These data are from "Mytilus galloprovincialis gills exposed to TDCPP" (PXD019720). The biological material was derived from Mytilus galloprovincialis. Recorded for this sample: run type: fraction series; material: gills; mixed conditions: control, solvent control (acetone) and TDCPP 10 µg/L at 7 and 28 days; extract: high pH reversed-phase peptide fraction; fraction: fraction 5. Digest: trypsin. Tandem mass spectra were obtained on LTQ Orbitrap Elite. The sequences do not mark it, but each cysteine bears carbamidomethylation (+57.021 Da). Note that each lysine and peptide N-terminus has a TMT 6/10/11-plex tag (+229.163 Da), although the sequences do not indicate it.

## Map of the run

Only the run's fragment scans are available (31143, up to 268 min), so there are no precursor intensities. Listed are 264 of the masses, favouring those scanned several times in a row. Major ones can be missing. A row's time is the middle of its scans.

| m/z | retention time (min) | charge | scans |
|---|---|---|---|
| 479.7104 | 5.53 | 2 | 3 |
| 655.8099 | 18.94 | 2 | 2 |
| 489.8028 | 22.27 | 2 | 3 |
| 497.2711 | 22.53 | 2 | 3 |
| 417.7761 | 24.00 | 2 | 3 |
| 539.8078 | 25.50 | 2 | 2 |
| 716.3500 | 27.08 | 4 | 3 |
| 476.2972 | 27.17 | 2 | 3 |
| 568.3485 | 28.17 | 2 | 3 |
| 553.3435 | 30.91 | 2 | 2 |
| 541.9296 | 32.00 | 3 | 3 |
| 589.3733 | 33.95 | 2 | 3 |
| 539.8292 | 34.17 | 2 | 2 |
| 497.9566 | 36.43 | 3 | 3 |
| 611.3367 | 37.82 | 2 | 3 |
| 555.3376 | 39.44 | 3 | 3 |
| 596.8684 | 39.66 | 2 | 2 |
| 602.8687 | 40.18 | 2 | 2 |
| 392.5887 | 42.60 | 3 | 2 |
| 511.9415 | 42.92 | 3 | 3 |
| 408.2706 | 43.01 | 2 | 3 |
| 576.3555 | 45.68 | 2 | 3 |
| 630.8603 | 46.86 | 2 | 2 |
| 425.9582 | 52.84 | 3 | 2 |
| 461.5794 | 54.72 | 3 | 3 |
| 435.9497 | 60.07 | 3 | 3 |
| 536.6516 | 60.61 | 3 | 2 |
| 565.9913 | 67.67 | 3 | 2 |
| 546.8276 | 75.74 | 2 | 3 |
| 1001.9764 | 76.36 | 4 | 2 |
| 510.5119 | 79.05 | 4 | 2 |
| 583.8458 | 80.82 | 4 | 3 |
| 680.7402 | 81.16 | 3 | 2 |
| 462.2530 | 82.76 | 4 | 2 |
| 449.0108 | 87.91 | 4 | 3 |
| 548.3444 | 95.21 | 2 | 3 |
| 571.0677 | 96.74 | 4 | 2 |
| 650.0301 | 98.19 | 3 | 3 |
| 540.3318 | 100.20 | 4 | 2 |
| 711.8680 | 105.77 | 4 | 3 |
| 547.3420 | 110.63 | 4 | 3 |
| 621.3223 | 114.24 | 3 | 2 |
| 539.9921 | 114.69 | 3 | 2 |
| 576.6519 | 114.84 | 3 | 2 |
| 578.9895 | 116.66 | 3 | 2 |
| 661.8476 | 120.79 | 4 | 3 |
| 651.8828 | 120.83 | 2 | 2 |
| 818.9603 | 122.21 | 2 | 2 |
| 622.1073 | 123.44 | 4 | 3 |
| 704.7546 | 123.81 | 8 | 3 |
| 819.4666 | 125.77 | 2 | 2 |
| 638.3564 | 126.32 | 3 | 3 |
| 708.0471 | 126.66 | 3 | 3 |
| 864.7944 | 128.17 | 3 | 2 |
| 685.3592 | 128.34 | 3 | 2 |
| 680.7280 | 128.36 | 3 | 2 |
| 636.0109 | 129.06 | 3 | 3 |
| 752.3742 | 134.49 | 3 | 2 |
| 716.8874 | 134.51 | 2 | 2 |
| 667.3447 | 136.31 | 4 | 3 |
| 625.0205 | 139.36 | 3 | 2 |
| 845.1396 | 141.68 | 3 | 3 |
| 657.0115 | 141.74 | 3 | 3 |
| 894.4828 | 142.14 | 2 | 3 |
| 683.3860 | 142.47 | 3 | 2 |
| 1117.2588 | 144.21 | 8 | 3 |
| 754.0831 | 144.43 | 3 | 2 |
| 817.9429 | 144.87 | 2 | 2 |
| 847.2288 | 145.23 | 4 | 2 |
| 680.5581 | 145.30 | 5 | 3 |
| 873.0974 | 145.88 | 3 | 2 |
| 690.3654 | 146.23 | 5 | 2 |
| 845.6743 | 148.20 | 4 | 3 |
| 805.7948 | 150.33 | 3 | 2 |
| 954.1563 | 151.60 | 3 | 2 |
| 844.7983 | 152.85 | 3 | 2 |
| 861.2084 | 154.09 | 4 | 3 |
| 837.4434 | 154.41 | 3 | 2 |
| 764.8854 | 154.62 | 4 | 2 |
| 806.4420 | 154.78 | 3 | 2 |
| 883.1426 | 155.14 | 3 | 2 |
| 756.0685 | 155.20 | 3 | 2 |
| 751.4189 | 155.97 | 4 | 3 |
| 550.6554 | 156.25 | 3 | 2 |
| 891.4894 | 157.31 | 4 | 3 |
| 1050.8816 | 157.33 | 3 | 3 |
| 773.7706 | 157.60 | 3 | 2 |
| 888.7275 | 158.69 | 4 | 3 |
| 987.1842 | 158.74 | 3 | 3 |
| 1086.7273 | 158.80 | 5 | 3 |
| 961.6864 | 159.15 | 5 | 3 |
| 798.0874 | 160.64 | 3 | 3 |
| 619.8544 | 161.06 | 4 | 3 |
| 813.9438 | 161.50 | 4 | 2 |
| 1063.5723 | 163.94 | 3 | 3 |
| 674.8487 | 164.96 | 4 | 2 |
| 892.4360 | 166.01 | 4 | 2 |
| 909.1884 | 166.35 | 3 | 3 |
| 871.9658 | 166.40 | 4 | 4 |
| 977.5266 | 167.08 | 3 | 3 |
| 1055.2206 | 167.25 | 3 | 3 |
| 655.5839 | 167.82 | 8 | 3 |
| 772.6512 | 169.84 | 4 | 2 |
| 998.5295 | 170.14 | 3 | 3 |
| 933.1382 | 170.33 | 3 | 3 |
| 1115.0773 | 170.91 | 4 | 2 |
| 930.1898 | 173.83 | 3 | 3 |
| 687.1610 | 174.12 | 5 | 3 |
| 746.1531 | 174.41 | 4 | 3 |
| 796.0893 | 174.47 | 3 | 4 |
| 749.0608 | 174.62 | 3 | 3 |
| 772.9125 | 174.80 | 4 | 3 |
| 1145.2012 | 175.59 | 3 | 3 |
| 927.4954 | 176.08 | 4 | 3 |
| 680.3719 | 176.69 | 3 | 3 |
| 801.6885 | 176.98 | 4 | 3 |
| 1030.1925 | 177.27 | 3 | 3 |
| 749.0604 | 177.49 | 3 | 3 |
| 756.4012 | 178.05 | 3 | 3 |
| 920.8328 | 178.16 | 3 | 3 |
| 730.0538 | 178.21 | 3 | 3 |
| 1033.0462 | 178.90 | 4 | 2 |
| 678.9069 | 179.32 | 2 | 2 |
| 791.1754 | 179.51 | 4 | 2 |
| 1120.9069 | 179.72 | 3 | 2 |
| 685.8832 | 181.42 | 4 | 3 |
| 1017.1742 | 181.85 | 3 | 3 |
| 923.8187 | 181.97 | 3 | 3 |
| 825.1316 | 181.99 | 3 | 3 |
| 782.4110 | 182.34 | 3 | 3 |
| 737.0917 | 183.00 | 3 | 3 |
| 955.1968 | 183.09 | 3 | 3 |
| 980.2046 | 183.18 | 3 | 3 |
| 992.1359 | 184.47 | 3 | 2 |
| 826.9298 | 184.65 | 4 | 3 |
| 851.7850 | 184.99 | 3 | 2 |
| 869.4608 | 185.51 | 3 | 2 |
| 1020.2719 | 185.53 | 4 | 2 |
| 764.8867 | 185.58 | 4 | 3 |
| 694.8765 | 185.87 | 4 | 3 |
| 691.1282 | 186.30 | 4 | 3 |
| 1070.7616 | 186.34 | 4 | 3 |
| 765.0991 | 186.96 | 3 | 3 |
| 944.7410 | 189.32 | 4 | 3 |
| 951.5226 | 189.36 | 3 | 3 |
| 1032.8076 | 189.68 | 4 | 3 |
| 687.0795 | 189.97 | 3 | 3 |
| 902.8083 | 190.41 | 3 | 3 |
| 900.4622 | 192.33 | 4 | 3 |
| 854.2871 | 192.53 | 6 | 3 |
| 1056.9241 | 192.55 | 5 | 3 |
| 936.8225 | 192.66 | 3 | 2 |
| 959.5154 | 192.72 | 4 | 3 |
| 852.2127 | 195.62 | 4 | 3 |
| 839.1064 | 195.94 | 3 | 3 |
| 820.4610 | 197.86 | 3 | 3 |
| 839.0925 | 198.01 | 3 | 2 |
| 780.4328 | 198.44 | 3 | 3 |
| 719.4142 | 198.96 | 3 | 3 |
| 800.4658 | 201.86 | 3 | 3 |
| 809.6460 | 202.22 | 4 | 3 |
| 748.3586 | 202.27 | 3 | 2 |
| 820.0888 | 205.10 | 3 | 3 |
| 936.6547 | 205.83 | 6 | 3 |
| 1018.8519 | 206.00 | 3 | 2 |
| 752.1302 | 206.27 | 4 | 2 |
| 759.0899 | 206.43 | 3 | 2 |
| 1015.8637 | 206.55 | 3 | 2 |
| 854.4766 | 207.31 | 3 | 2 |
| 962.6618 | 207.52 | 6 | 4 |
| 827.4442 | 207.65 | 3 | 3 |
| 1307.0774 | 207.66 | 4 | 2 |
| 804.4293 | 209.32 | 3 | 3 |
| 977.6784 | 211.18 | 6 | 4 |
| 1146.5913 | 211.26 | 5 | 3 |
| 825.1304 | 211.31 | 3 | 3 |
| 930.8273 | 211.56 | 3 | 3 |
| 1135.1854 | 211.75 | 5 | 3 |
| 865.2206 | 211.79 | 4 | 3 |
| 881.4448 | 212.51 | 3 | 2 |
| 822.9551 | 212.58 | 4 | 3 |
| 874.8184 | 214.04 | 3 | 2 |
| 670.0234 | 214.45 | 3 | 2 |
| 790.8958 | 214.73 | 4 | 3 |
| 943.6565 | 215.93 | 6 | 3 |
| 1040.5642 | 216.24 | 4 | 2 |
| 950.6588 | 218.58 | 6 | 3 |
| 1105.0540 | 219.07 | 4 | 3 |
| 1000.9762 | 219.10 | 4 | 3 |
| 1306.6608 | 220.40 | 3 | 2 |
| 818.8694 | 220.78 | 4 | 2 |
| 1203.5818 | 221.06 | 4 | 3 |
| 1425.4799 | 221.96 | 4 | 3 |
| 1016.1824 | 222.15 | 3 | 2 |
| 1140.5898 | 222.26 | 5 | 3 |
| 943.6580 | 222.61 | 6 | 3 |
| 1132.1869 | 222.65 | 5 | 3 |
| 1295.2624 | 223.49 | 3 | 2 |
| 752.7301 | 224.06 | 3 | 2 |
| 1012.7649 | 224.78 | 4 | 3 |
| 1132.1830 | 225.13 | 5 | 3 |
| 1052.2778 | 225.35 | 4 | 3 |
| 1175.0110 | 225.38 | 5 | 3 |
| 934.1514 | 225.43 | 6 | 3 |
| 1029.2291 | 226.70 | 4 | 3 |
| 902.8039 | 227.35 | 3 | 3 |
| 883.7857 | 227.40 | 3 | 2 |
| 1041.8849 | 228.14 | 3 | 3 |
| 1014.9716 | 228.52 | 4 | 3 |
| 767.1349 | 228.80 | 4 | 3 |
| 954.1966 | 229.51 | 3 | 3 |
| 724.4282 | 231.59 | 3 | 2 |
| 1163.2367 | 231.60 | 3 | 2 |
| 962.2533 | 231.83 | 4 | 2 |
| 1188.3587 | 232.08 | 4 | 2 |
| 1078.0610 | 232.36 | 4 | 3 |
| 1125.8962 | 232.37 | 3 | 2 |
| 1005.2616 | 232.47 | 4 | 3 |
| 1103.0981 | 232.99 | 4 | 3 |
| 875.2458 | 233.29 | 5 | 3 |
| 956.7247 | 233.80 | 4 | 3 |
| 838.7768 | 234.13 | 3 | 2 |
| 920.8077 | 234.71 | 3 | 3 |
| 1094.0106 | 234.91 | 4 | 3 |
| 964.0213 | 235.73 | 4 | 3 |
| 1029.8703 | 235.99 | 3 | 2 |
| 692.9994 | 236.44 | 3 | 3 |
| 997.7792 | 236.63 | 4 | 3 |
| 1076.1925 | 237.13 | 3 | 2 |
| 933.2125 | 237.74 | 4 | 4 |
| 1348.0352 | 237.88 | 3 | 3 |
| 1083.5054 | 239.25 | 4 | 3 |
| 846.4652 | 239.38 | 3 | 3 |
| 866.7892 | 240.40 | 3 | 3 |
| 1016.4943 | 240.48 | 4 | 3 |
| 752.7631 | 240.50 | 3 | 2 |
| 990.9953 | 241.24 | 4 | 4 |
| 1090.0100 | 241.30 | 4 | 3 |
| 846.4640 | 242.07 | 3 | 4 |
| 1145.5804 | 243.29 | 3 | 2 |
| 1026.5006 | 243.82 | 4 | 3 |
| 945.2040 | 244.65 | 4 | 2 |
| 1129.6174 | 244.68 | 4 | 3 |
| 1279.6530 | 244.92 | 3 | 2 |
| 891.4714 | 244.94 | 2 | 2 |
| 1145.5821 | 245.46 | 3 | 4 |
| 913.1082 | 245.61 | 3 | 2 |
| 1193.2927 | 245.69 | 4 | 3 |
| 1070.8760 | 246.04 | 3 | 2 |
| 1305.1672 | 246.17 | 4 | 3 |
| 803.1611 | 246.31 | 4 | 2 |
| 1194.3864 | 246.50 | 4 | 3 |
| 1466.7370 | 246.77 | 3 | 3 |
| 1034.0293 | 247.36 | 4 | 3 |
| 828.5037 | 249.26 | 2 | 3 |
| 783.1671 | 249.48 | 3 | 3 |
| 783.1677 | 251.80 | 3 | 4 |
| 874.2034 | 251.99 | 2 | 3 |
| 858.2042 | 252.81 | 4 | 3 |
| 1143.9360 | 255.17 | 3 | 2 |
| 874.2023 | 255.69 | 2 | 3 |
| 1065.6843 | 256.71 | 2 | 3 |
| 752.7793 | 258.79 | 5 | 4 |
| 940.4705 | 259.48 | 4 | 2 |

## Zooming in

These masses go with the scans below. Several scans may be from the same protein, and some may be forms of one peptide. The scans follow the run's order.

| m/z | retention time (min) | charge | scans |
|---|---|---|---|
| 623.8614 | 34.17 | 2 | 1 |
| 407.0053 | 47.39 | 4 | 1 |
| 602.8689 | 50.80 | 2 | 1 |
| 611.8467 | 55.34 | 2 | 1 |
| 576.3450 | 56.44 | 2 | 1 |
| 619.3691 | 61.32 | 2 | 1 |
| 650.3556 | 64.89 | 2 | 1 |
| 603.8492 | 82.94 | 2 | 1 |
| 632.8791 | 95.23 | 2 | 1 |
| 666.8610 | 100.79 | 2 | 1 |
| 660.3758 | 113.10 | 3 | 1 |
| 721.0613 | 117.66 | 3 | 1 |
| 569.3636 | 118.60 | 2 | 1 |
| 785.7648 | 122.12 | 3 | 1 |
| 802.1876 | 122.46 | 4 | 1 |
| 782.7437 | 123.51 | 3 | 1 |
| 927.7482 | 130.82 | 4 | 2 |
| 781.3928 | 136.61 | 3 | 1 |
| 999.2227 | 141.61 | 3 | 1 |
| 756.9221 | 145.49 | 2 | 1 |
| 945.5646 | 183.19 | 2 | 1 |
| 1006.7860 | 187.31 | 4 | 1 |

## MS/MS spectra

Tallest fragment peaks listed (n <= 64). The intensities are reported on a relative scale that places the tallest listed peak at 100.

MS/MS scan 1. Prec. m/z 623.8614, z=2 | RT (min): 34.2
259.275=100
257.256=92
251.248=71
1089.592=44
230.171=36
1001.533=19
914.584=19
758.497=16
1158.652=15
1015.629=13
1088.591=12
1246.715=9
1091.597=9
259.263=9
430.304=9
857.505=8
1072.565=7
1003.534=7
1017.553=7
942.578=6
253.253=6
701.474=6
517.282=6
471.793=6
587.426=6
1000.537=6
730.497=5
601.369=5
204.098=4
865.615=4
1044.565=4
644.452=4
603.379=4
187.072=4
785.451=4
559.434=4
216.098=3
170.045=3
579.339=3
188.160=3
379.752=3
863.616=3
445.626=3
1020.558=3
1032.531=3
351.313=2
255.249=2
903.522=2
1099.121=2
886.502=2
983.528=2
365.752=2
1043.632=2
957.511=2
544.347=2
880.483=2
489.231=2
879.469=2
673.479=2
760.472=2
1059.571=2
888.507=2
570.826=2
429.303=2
Rank 1: KGGGPSTNA
Confidence: 90%
Peak identities: 204.098: y(2), 489.231: y(5), 587.426: b(1), 644.452: b(2), 701.474: b(3), 758.497: b(4), 379.752: b(4)(2+), 942.578: b(6), 471.793: b(6)(2+), 1043.632: b(7), 579.339: b(8)(2+), 187.072: y(2)-NH3, 570.826: b(8)-NH3(2+), 559.434: a(1), 673.479: a(3), 730.497: a(4), 914.584: a(6), 1015.629: a(7), 1246.715: precursor, 230.171: intact tag

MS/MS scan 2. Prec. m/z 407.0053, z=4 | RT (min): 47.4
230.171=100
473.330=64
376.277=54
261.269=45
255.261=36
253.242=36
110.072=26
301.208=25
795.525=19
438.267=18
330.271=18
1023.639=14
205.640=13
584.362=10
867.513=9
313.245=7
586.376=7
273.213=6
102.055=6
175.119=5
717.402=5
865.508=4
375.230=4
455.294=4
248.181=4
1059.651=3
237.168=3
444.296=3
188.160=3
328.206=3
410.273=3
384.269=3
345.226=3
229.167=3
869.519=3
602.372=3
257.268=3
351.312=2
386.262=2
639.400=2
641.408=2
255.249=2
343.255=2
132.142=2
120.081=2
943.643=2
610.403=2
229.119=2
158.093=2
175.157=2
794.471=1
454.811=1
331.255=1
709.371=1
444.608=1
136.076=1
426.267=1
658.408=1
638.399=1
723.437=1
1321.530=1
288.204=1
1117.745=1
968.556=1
Rank 1: AHKLDEPK
Confidence: 99%
Peak identities: 376.277: y(1), 473.330: y(2), 237.168: y(2)(2+), 602.372: y(3), 717.402: y(4), 301.208: b(1), 438.267: b(2), 795.525: b(3), 454.811: b(4)(2+), 1023.639: b(5), 584.362: y(3)-H2O, 273.213: a(1), 410.273: a(2), 229.119: LD internal, 586.376: KLD internal, 723.437: HKLD internal, 102.055: imm. E, 110.072: imm. H, 230.171: intact tag

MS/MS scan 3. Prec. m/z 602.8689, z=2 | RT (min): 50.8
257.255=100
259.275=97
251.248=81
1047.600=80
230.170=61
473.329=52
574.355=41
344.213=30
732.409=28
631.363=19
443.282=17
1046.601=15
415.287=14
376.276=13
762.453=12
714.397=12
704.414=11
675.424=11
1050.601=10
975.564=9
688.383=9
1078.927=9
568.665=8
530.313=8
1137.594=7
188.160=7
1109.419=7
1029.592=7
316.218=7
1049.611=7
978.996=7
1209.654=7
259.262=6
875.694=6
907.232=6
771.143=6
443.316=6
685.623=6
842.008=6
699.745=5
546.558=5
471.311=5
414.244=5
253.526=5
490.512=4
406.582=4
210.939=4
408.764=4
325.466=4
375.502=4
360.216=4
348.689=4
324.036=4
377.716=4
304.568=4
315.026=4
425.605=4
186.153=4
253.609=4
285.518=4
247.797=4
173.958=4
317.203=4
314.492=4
Rank 1: NVSTTPK
Confidence: 99%
Peak identities: 376.276: y(1), 473.329: y(2), 675.424: y(4), 762.453: y(5), 344.213: b(1), 443.282: b(2), 530.313: b(3), 631.363: b(4), 732.409: b(5), 714.397: b(5)-H2O, 316.218: a(1), 415.287: a(2), 704.414: a(5), 230.170: intact tag

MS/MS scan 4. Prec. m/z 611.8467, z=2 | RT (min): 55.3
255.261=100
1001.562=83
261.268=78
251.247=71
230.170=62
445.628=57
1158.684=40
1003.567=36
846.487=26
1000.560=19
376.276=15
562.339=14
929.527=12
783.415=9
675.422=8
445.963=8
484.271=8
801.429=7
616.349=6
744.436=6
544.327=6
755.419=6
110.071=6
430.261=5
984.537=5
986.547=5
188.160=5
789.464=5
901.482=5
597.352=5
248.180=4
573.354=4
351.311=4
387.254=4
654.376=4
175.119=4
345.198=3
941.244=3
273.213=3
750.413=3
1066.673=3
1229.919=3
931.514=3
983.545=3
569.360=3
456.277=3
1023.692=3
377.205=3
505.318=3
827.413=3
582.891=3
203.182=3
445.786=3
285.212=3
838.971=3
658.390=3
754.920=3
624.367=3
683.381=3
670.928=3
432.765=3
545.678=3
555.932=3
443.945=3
Rank 1: M[Oxidation]GNLGEK
Confidence: 90%
Peak identities: 376.276: y(1), 505.318: y(2), 562.339: y(3), 675.422: y(4), 789.464: y(5), 846.487: y(6), 377.205: b(1), 544.327: y(3)-H2O, 658.390: y(4)-NH3, 484.271: b(3)-CH4SO, 597.352: b(4)-CH4SO, 654.376: b(5)-CH4SO, 783.415: b(6)-CH4SO, 230.170: intact tag

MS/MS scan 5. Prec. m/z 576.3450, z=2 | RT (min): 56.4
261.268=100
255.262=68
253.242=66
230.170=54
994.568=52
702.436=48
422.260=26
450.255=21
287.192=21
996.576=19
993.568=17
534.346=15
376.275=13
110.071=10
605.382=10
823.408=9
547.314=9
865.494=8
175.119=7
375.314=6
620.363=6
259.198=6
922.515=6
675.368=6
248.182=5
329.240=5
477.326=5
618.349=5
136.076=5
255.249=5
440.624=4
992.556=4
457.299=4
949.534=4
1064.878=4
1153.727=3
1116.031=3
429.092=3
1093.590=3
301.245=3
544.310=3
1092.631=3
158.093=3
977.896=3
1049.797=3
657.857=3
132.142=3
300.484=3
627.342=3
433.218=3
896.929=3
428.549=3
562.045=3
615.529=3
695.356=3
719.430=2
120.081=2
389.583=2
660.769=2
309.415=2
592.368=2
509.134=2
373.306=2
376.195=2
Rank 1: GYPAGTK
Confidence: 99%
Peak identities: 376.275: y(1), 477.326: y(2), 534.346: y(3), 605.382: y(4), 702.436: y(5), 865.494: y(6), 287.192: b(1), 450.255: b(2), 547.314: b(3), 618.349: b(4), 675.368: b(5), 259.198: a(1), 422.260: a(2), 136.076: imm. Y, 230.170: intact tag

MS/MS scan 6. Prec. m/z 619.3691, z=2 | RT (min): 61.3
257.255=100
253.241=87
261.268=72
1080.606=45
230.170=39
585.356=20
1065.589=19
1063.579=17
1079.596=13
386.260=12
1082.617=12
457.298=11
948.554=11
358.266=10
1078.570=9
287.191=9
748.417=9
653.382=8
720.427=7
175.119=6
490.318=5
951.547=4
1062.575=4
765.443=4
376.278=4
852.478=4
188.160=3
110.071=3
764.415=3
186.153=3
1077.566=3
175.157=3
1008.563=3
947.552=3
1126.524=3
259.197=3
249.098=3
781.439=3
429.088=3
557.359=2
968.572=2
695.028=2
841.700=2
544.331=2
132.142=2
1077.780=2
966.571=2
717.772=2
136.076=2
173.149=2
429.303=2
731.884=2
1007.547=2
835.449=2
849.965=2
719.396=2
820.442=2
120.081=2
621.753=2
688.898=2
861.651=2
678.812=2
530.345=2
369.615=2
Rank 1: GVAQYKN
Confidence: 99%
Peak identities: 490.318: y(2), 653.382: y(3), 781.439: y(4), 852.478: y(5), 951.547: y(6), 287.191: b(1), 386.260: b(2), 457.298: b(3), 585.356: b(4), 748.417: b(5), 764.415: y(4)-NH3, 835.449: y(5)-NH3, 259.197: a(1), 358.266: a(2), 429.303: a(3), 557.359: a(4), 720.427: a(5), 136.076: imm. Y, 230.170: intact tag

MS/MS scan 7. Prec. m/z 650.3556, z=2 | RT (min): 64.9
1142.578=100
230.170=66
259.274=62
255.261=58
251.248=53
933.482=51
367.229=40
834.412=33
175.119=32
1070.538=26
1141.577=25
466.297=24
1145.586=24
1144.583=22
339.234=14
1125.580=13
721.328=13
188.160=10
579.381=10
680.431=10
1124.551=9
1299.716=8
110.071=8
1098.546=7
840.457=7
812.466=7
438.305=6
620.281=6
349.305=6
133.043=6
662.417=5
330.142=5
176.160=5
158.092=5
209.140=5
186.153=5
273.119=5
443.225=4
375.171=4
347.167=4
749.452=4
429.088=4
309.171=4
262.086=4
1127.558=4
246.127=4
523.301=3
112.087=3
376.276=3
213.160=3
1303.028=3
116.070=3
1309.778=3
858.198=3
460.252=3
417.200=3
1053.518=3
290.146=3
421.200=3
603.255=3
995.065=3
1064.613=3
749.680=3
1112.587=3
Rank 1: HVLTCLGDR
Confidence: 99%
Peak identities: 175.119: y(1), 290.146: y(2), 347.167: y(3), 460.252: y(4), 620.281: y(5), 721.328: y(6), 834.412: y(7), 933.482: y(8), 367.229: b(1), 466.297: b(2), 579.381: b(3), 680.431: b(4), 840.457: b(5), 158.092: y(1)-NH3, 273.119: y(2)-NH3, 330.142: y(3)-NH3, 443.225: y(4)-NH3, 603.255: y(5)-NH3, 662.417: b(4)-H2O, 339.234: a(1), 438.305: a(2), 812.466: a(5), 375.171: LTC internal, 110.071: imm. H, 112.087: imm. R-NH3, 133.043: imm. C(cam), 230.170: intact tag

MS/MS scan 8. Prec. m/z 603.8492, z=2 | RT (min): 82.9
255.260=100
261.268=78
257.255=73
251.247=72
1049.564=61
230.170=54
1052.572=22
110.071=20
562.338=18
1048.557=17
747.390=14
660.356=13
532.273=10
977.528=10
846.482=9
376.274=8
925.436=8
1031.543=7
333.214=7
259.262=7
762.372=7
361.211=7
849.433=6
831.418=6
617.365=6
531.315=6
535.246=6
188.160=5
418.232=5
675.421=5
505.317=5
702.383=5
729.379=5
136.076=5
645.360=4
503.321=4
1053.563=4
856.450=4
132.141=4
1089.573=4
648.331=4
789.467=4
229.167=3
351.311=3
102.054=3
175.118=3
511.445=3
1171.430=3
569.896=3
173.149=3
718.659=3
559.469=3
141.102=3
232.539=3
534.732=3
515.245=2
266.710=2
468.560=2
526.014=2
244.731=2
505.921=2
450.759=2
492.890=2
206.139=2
Relative to scan 4, the neutral mass is about 16.00 Da lighter. Shared peaks include scan 4's y(1), y(2), y(3), y(4), y(5) and y(6). Shifted by that mass: scan 4's b(1) to 361.211.
Rank 1: MGNLGEK
Confidence: 90%
Peak identities: 376.274: y(1), 505.317: y(2), 562.338: y(3), 675.421: y(4), 789.467: y(5), 846.482: y(6), 361.211: b(1), 418.232: b(2), 532.273: b(3), 645.360: b(4), 702.383: b(5), 831.418: b(6), 515.245: b(3)-NH3, 333.214: a(1), 617.365: a(4), 102.054: imm. E, 230.170: intact tag

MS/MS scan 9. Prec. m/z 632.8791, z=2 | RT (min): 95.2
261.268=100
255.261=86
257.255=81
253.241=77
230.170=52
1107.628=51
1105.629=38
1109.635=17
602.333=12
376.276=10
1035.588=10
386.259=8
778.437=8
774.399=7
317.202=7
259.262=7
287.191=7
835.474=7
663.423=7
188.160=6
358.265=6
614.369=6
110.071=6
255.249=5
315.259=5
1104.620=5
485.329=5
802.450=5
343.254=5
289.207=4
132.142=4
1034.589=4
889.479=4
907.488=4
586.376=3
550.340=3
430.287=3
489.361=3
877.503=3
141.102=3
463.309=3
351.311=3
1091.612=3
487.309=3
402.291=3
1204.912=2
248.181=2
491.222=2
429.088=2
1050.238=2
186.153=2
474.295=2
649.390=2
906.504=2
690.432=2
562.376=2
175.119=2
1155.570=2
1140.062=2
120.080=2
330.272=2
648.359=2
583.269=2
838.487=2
Rank 1: SIGDLSSK
Confidence: 90%
Peak identities: 376.276: y(1), 463.309: y(2), 550.340: y(3), 663.423: y(4), 835.474: y(6), 317.202: b(1), 430.287: b(2), 487.309: b(3), 602.333: b(4), 802.450: b(6), 889.479: b(7), 358.265: y(1)-H2O, 289.207: a(1), 402.291: a(2), 230.170: intact tag
Probably mixed in: GVVECLK/2 at m/z 631.88, with 386.259: b(2), 485.329: b(3), 489.361: y(2), 614.369: b(4), 649.390: y(3), 774.399: b(5), 778.437: y(4), 877.503: y(5)

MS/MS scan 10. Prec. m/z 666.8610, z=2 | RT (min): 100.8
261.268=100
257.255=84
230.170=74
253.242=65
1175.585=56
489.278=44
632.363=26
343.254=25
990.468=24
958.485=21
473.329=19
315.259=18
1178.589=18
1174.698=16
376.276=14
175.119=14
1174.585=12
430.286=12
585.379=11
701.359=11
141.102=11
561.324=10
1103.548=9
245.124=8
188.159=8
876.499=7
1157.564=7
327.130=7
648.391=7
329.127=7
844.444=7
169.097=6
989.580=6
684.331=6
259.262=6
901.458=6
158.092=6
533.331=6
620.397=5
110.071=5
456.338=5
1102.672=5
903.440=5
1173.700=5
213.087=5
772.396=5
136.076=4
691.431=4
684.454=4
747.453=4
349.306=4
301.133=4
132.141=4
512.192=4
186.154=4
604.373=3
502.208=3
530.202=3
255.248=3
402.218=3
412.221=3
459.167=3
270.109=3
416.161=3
Rank 1: LSMAPDGGISR
Confidence: 99%
Peak identities: 175.119: y(1), 489.278: y(5), 701.359: y(7), 772.396: y(8), 903.440: y(9), 990.468: y(10), 343.254: b(1), 430.286: b(2), 561.324: b(3), 632.363: b(4), 844.444: b(6), 901.458: b(7), 958.485: b(8), 158.092: y(1)-NH3, 245.124: y(2)-NH3, 684.331: y(7)-NH3, 315.259: a(1), 533.331: a(3), 604.373: a(4), 270.109: PDG internal, 327.130: PDGG internal, 230.170: intact tag

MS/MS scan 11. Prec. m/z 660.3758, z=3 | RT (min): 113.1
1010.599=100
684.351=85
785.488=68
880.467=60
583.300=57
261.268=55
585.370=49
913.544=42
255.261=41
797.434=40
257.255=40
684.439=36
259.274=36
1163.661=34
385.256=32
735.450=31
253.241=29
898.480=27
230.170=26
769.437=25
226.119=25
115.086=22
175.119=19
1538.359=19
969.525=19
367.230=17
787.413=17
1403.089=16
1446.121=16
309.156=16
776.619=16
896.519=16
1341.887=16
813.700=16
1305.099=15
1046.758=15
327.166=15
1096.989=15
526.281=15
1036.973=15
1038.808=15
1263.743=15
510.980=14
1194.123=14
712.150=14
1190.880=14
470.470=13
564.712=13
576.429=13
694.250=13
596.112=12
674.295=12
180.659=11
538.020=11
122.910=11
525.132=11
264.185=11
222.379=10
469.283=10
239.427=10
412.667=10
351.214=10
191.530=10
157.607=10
Rank 1: HTDTLTAPQTVSLPLR
Confidence: 99%
Peak identities: 175.119: y(1), 385.256: y(3), 585.370: y(5), 684.439: y(6), 785.488: y(7), 913.544: y(8), 1010.599: y(9), 367.230: b(1), 583.300: b(3), 684.351: b(4), 797.434: b(5), 898.480: b(6), 969.525: b(7), 896.519: y(8)-NH3, 880.467: b(6)-H2O, 769.437: a(5), 226.119: PQ internal, 309.156: PQT-H2O internal, 327.166: PQT internal, 230.170: intact tag

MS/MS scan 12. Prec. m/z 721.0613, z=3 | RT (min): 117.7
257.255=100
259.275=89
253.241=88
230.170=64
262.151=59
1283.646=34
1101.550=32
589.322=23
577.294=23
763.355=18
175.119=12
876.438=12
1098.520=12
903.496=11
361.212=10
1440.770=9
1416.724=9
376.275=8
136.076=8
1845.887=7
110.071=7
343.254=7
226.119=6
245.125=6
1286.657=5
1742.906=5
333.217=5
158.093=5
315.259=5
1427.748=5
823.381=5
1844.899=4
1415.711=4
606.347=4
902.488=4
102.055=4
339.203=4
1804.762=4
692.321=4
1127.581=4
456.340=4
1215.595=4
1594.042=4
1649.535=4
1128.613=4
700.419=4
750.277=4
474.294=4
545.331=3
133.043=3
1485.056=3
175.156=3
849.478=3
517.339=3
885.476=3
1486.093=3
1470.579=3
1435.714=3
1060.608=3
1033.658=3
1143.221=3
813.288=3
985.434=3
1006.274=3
Rank 1: MLDKNPQIADLSDSR
Confidence: 99%
Peak identities: 175.119: y(1), 262.151: y(2), 577.294: y(5), 692.321: y(6), 763.355: y(7), 876.438: y(8), 1101.550: y(10), 1215.595: y(11), 361.212: b(1), 474.294: b(2), 589.322: b(3), 849.478: b(11)(2+), 158.093: y(1)-NH3, 245.125: y(2)-NH3, 333.217: a(1), 339.203: PQI internal, 700.419: LDKN internal, 230.170: intact tag

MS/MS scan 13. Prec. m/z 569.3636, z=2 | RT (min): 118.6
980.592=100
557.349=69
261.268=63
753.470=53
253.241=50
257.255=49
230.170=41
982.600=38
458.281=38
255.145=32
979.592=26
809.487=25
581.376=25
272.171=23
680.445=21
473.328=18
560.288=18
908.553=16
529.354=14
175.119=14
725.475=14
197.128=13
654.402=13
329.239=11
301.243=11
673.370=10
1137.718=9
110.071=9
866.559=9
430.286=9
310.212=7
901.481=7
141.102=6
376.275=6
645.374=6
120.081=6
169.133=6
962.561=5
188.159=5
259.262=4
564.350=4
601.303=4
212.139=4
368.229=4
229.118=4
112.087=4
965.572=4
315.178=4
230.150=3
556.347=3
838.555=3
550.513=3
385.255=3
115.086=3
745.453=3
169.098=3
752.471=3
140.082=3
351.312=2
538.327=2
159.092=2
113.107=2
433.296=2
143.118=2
Rank 1: VEVPVIPR
Confidence: 99%
Peak identities: 175.119: y(1), 272.171: y(2), 385.255: y(3), 581.376: y(5), 680.445: y(6), 809.487: y(7), 329.239: b(1), 458.281: b(2), 557.349: b(3), 654.402: b(4), 753.470: b(5), 866.559: b(6), 255.145: y(2)-NH3, 368.229: y(3)-NH3, 564.350: y(5)-NH3, 301.243: a(1), 430.286: a(2), 529.354: a(3), 725.475: a(5), 838.555: a(6), 1137.718: precursor, 310.212: PVI internal, 112.087: imm. R-NH3, 230.170: intact tag

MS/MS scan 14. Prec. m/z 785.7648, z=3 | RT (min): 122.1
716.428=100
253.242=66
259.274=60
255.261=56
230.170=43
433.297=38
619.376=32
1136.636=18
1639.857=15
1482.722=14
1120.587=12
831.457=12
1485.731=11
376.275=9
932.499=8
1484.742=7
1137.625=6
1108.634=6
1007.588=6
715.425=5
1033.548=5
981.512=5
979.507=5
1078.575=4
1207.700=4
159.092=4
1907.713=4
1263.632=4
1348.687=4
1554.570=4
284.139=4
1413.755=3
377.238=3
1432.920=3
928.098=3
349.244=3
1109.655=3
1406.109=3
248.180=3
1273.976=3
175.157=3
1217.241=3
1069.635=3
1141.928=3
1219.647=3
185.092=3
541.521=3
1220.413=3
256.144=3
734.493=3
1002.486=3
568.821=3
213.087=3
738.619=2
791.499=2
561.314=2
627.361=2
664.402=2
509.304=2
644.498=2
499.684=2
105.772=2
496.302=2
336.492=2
Rank 1: FKSGEEVSTTDPWGK
Confidence: 99%
Peak identities: 376.275: y(1), 433.297: y(2), 619.376: y(3), 716.428: y(4), 831.457: y(5), 932.499: y(6), 1033.548: y(7), 1120.587: y(8), 1219.647: y(9), 1348.687: y(10), 377.238: b(1), 734.493: b(2), 1007.588: b(5), 1136.636: b(6), 568.821: b(6)(2+), 1639.857: b(11), 981.512: b(14)-H2O(2+), 349.244: a(1), 1108.634: a(6), 185.092: DP-CO internal, 213.087: DP internal, 256.144: PW-CO internal, 284.139: PW internal, 159.092: imm. W, 230.170: intact tag

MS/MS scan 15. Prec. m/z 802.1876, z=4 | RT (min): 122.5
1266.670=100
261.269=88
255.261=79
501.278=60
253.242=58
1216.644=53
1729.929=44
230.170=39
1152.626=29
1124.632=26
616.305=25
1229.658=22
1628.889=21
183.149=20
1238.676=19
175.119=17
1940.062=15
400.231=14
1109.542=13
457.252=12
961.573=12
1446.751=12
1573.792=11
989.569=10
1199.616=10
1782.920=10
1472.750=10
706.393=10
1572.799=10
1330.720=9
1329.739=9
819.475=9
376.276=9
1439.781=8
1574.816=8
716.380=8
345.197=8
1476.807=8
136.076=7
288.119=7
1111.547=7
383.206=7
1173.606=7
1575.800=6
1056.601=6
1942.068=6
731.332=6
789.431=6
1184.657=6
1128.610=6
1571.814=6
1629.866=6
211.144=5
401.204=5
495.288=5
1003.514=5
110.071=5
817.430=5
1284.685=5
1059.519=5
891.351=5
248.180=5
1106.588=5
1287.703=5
Rank 1: DKEGTYNPITGELIGAKDDTPQR
Confidence: 99%
Peak identities: 175.119: y(1), 400.231: y(3), 501.278: y(4), 616.305: y(5), 731.332: y(6), 1216.644: y(9), 1329.739: y(10), 1628.889: y(13), 1729.929: y(14), 1940.062: y(16), 345.197: b(1), 989.569: b(5), 495.288: b(5)(2+), 1152.626: b(6), 1266.670: b(7), 1476.807: b(9), 789.431: b(10)(2+), 383.206: y(3)-NH3, 1199.616: y(9)-NH3, 961.573: a(5), 1124.632: a(6), 1238.676: a(7), 183.149: PI-CO internal, 211.144: PI internal, 288.119: EGT internal, 401.204: ITGE internal, 136.076: imm. Y, 230.170: intact tag

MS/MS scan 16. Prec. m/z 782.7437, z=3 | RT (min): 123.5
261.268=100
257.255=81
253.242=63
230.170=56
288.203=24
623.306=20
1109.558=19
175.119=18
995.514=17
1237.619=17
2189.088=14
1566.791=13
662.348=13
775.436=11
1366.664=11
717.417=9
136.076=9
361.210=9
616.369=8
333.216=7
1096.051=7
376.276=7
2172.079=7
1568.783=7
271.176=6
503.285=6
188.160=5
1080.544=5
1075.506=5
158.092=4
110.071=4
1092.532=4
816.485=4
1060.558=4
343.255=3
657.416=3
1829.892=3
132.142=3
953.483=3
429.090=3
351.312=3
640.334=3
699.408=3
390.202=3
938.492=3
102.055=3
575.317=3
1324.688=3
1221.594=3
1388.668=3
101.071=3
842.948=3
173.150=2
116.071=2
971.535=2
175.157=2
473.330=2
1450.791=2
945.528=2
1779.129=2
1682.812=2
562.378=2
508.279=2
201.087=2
Rank 1: MFDKEQNGYISSAELR
Confidence: 99%
Peak identities: 175.119: y(1), 288.203: y(2), 575.317: y(5), 662.348: y(6), 775.436: y(7), 938.492: y(8), 995.514: y(9), 1109.558: y(10), 1237.619: y(11), 1366.664: y(12), 361.210: b(1), 508.279: b(2), 623.306: b(3), 842.948: b(10)(2+), 2172.079: b(15), 158.092: y(1)-NH3, 271.176: y(2)-NH3, 1092.532: y(10)-NH3, 333.216: a(1), 101.071: imm. Q, 102.055: imm. E, 136.076: imm. Y, 230.170: intact tag

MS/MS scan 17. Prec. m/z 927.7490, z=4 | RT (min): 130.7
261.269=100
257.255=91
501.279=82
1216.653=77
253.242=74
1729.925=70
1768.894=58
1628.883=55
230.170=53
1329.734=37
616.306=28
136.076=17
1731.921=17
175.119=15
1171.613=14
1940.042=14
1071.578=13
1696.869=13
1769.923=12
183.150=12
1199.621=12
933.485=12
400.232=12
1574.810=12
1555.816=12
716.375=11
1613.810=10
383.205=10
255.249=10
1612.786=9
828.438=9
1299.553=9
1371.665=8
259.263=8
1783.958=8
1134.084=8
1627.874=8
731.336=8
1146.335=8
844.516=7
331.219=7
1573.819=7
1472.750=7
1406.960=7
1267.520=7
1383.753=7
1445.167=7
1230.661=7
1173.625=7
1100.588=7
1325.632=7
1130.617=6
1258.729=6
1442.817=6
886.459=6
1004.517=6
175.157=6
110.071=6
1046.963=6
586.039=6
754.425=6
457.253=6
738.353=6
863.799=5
Rank 1: TLSNSKDEGTYNPITGELIGAKDDTPQR
Confidence: 90%
Peak identities: 175.119: y(1), 400.232: y(3), 501.279: y(4), 616.306: y(5), 731.336: y(6), 1216.653: y(9), 1329.734: y(10), 1442.817: y(11), 1628.883: y(13), 1729.925: y(14), 1940.042: y(16), 331.219: b(1), 1768.894: b(12), 933.485: b(13)(2+), 383.205: y(3)-NH3, 1071.578: y(7)-NH3, 1199.621: y(9)-NH3, 1100.588: y(18)-NH3(2+), 136.076: imm. Y, 230.170: intact tag

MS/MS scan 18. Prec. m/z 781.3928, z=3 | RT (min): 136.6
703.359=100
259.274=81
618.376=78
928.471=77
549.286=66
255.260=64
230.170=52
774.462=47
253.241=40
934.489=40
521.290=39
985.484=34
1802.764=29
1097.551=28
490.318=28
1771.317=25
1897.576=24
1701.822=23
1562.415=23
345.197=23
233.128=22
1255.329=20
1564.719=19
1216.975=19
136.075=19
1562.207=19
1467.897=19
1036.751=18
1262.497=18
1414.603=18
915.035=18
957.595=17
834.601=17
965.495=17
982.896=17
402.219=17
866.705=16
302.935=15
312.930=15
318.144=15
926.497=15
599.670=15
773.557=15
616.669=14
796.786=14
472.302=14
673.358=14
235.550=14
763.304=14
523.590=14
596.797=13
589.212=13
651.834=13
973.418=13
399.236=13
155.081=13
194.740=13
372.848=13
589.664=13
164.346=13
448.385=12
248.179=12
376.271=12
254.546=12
Rank 1: N[Deamidated]GFPGPQGPYYCGVGANK
Confidence: 99%
Peak identities: 376.271: y(1), 490.318: y(2), 618.376: y(4), 774.462: y(6), 934.489: y(7), 1097.551: y(8), 345.197: b(1), 402.219: b(2), 549.286: b(3), 703.359: b(5), 928.471: b(7), 985.484: b(8), 521.290: a(3), 318.144: GPY internal, 136.075: imm. Y, 230.170: intact tag

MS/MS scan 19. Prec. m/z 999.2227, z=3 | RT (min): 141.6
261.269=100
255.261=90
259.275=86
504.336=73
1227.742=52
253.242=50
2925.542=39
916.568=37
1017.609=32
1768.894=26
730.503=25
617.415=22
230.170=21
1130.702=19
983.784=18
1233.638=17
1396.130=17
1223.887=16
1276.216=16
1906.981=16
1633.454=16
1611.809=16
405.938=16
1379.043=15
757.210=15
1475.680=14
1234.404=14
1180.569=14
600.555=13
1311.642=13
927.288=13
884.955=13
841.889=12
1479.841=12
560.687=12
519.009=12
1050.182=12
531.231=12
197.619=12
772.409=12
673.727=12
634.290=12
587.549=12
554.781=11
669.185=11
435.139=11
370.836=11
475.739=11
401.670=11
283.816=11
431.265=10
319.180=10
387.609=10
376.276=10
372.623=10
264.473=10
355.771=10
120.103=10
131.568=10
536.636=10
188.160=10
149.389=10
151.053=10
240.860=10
Compared with scan 17, this peptide measures about 712.32 Da lighter. Recurring here: that scan's b(12). Moved by the same mass: that scan's y(9) to 504.336 (y(3) here), y(10) to 617.415 (y(4) here), y(11) to 730.503 (y(5) here), y(13) to 916.568 (y(7) here), y(14) to 1017.609 (y(8) here).
Rank 1: TLSNSKDEGTYNPITGELIGAK
Confidence: 90%
Peak identities: 376.276: y(1), 504.336: y(3), 617.415: y(4), 730.503: y(5), 916.568: y(7), 1017.609: y(8), 1130.702: y(9), 1227.742: y(10), 1906.981: y(16), 1768.894: b(12), 884.955: b(12)(2+), 230.170: intact tag

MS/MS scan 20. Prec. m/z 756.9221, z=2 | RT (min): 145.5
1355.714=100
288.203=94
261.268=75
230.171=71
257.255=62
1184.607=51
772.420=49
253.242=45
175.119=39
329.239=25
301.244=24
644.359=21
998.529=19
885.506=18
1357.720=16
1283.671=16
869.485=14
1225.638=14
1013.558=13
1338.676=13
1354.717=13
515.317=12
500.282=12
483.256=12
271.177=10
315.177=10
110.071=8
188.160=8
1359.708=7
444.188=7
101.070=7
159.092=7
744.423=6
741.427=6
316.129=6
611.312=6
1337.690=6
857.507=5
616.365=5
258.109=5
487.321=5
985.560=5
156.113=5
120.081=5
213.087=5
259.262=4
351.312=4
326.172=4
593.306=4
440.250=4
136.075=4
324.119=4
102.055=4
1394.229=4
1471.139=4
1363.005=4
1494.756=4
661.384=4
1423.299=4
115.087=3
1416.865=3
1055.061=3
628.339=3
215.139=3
Rank 1: VWEQLQPDLR
Confidence: 99%
Peak identities: 175.119: y(1), 288.203: y(2), 500.282: y(4), 628.339: y(5), 741.427: y(6), 869.485: y(7), 998.529: y(8), 1184.607: y(9), 329.239: b(1), 515.317: b(2), 644.359: b(3), 772.420: b(4), 885.506: b(5), 1013.558: b(6), 1225.638: b(8), 271.177: y(2)-NH3, 483.256: y(4)-NH3, 611.312: y(5)-NH3, 301.244: a(1), 487.321: a(2), 616.365: a(3), 744.423: a(4), 857.507: a(5), 213.087: PD internal, 258.109: EQ internal, 316.129: WE internal, 326.172: PDL internal, 444.188: WEQ internal, 101.070: imm. Q, 102.055: imm. E, 159.092: imm. W, 230.171: intact tag

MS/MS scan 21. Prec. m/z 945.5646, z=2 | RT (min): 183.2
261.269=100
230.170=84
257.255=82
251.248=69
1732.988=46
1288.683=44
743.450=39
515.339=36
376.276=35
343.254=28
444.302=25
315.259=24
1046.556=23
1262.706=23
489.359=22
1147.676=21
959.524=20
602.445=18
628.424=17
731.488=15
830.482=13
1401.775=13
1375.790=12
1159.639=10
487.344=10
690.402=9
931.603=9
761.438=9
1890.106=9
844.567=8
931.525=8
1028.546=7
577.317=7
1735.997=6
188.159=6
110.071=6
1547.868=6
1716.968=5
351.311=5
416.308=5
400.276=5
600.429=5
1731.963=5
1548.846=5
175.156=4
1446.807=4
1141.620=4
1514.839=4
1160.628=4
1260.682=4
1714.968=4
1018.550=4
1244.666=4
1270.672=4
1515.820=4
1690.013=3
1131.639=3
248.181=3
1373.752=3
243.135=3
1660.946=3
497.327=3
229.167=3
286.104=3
Rank 1: LTAIDSESLELLK
Confidence: 99%
Peak identities: 376.276: y(1), 489.359: y(2), 602.445: y(3), 731.488: y(4), 844.567: y(5), 931.603: y(6), 1147.676: y(8), 1262.706: y(9), 1375.790: y(10), 1547.868: y(12), 343.254: b(1), 444.302: b(2), 515.339: b(3), 628.424: b(4), 743.450: b(5), 830.482: b(6), 959.524: b(7), 1046.556: b(8), 1159.639: b(9), 1288.683: b(10), 1401.775: b(11), 1514.839: b(12), 497.327: b(3)-H2O, 1028.546: b(8)-H2O, 1141.620: b(9)-H2O, 1270.672: b(10)-H2O, 315.259: a(1), 416.308: a(2), 487.344: a(3), 600.429: a(4), 931.525: a(7), 1131.639: a(9), 1260.682: a(10), 243.135: LE internal, 230.170: intact tag

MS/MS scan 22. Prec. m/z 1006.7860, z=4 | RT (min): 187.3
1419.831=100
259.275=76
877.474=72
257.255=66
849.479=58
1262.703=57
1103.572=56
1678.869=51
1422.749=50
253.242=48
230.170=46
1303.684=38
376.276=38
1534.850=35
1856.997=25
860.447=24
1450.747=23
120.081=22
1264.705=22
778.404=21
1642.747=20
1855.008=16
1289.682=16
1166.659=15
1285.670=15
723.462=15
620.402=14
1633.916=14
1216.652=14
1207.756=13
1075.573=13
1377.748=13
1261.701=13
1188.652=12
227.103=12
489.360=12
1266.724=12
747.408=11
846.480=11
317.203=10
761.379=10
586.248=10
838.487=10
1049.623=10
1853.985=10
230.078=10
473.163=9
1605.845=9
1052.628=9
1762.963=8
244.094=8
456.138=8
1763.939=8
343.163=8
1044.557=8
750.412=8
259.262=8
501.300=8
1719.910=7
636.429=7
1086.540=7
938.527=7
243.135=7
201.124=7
Rank 1: RDNYVPEISFIDQNDIIEVDPDTKEMLK
Confidence: 99%
Peak identities: 376.276: y(1), 489.360: y(2), 620.402: y(3), 1207.756: y(6), 1419.831: y(8), 1534.850: y(9), 1633.916: y(10), 1762.963: y(11), 938.527: y(12)(2+), 501.300: b(2), 778.404: b(4), 877.474: b(5), 1103.572: b(7), 1216.652: b(8), 1303.684: b(9), 1450.747: b(10), 1678.869: b(12), 761.379: b(4)-NH3, 860.447: b(5)-NH3, 1086.540: b(7)-NH3, 1285.670: b(9)-H2O, 750.412: a(4), 849.479: a(5), 1075.573: a(7), 1188.652: a(8), 1422.749: a(10), 201.124: IS internal, 227.103: PE internal, 230.078: DN internal, 243.135: EI internal, 244.094: DQ internal, 343.163: NDI internal, 473.163: DQND internal, 120.081: imm. F, 230.170: intact tag

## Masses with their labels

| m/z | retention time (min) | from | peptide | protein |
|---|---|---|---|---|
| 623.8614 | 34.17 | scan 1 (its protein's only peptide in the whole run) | KGGGPSTNA | Uncharacterized protein (A0A8B6GEA2) (rests on one peptide) |
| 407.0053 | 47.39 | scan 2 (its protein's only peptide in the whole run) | AHKLDEPK | Sulfhydryl light chain (A0A8B6HRK0) (rests on one peptide) |
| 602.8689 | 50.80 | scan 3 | NVSTTPK | Receptor-interacting serine/threonine-protein kinase 1 (A0A8B6D6Q9) |
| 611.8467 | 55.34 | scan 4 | M[Oxidation]GNLGEK | Uncharacterized protein (A0A8B6EQN5) |
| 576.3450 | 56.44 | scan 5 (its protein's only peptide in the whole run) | GYPAGTK | Electron transfer flavoprotein-ubiquinone oxidoreductase (A0A8B6G5N5) (rests on one peptide) |
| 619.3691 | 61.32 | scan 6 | GVAQYKN | Mitochondria-eating protein C-terminal domain-containing protein (A0A8B6EGV7) |
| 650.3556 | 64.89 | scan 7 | HVLTCLGDR | Sulfhydryl light chain (A0A8B6FY03) |
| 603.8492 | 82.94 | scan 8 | MGNLGEK | Uncharacterized protein (A0A8B6EQN5) |
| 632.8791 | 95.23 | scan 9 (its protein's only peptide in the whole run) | SIGDLSSK | Docking protein 2 (A0A8B6GXX0) (rests on one peptide) |
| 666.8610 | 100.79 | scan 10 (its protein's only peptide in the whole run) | LSMAPDGGISR | Allantoate amidinohydrolase (A0A8B6HRT0) (rests on one peptide) |
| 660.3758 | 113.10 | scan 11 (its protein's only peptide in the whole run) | HTDTLTAPQTVSLPLR | Blast:Synaptogenesis protein syg-2 (A0A8B6EGX5) (rests on one peptide) |
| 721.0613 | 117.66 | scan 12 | MLDKNPQIADLSDSR | Mitochondria-eating protein C-terminal domain-containing protein (A0A8B6EGV7) |
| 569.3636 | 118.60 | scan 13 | VEVPVIPR | Receptor-interacting serine/threonine-protein kinase 1 (A0A8B6D6Q9) |
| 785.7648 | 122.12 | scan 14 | FKSGEEVSTTDPWGK | Uncharacterized protein (A0A8B6BMA1) |
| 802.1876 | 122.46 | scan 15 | DKEGTYNPITGELIGAKDDTPQR | a variant or close relative of Microtubule-associated protein Jupiter (A0A8B6CE16) |
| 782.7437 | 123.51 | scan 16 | MFDKEQNGYISSAELR | Sulfhydryl light chain (A0A8B6FY03) |
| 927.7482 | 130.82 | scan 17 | TLSNSKDEGTYNPITGELIGAKDDTPQR | Microtubule-associated protein Jupiter (A0A8B6CE16) |
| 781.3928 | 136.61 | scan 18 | N[Deamidated]GFPGPQGPYYCGVGANK | Glutamine synthetase (A0A8B6F225) |
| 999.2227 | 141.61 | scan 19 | TLSNSKDEGTYNPITGELIGAK | Microtubule-associated protein Jupiter (A0A8B6CE16) |
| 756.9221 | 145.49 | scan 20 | VWEQLQPDLR | Tyrosine--tRNA ligase (A0A8B6CQ86) |
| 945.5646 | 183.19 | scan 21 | LTAIDSESLELLK | Receptor-interacting serine/threonine-protein kinase 1 (A0A8B6D6Q9) |
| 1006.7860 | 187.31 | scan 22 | RDNYVPEISFIDQNDIIEVDPDTKEMLK | Small ribosomal subunit protein eS17 (A0A8B6CSI5) |

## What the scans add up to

- Scans 3, 13 and 21: 3 peptides of Receptor-interacting serine/threonine-protein kinase 1 (MGAL_10B040088, A0A8B6D6Q9). These scans cover residues 6-13, 343-349 and 556-568 of its 1051 residues.
- Scans 6 and 12: 2 peptides of Mitochondria-eating protein C-terminal domain-containing protein (MGAL_10B059209, A0A8B6EGV7). These scans cover residues 121-135 and 313-319 of its 319 residues.
- Scans 7 and 16: 2 peptides of Sulfhydryl light chain (MGAL_10B060016, A0A8B6FY03). These scans cover residues 92-116 of its 148 residues.
- Scans 15, 17 and 19: 3 peptides of Microtubule-associated protein Jupiter (MGAL_10B036561, A0A8B6CE16) or of its close relatives.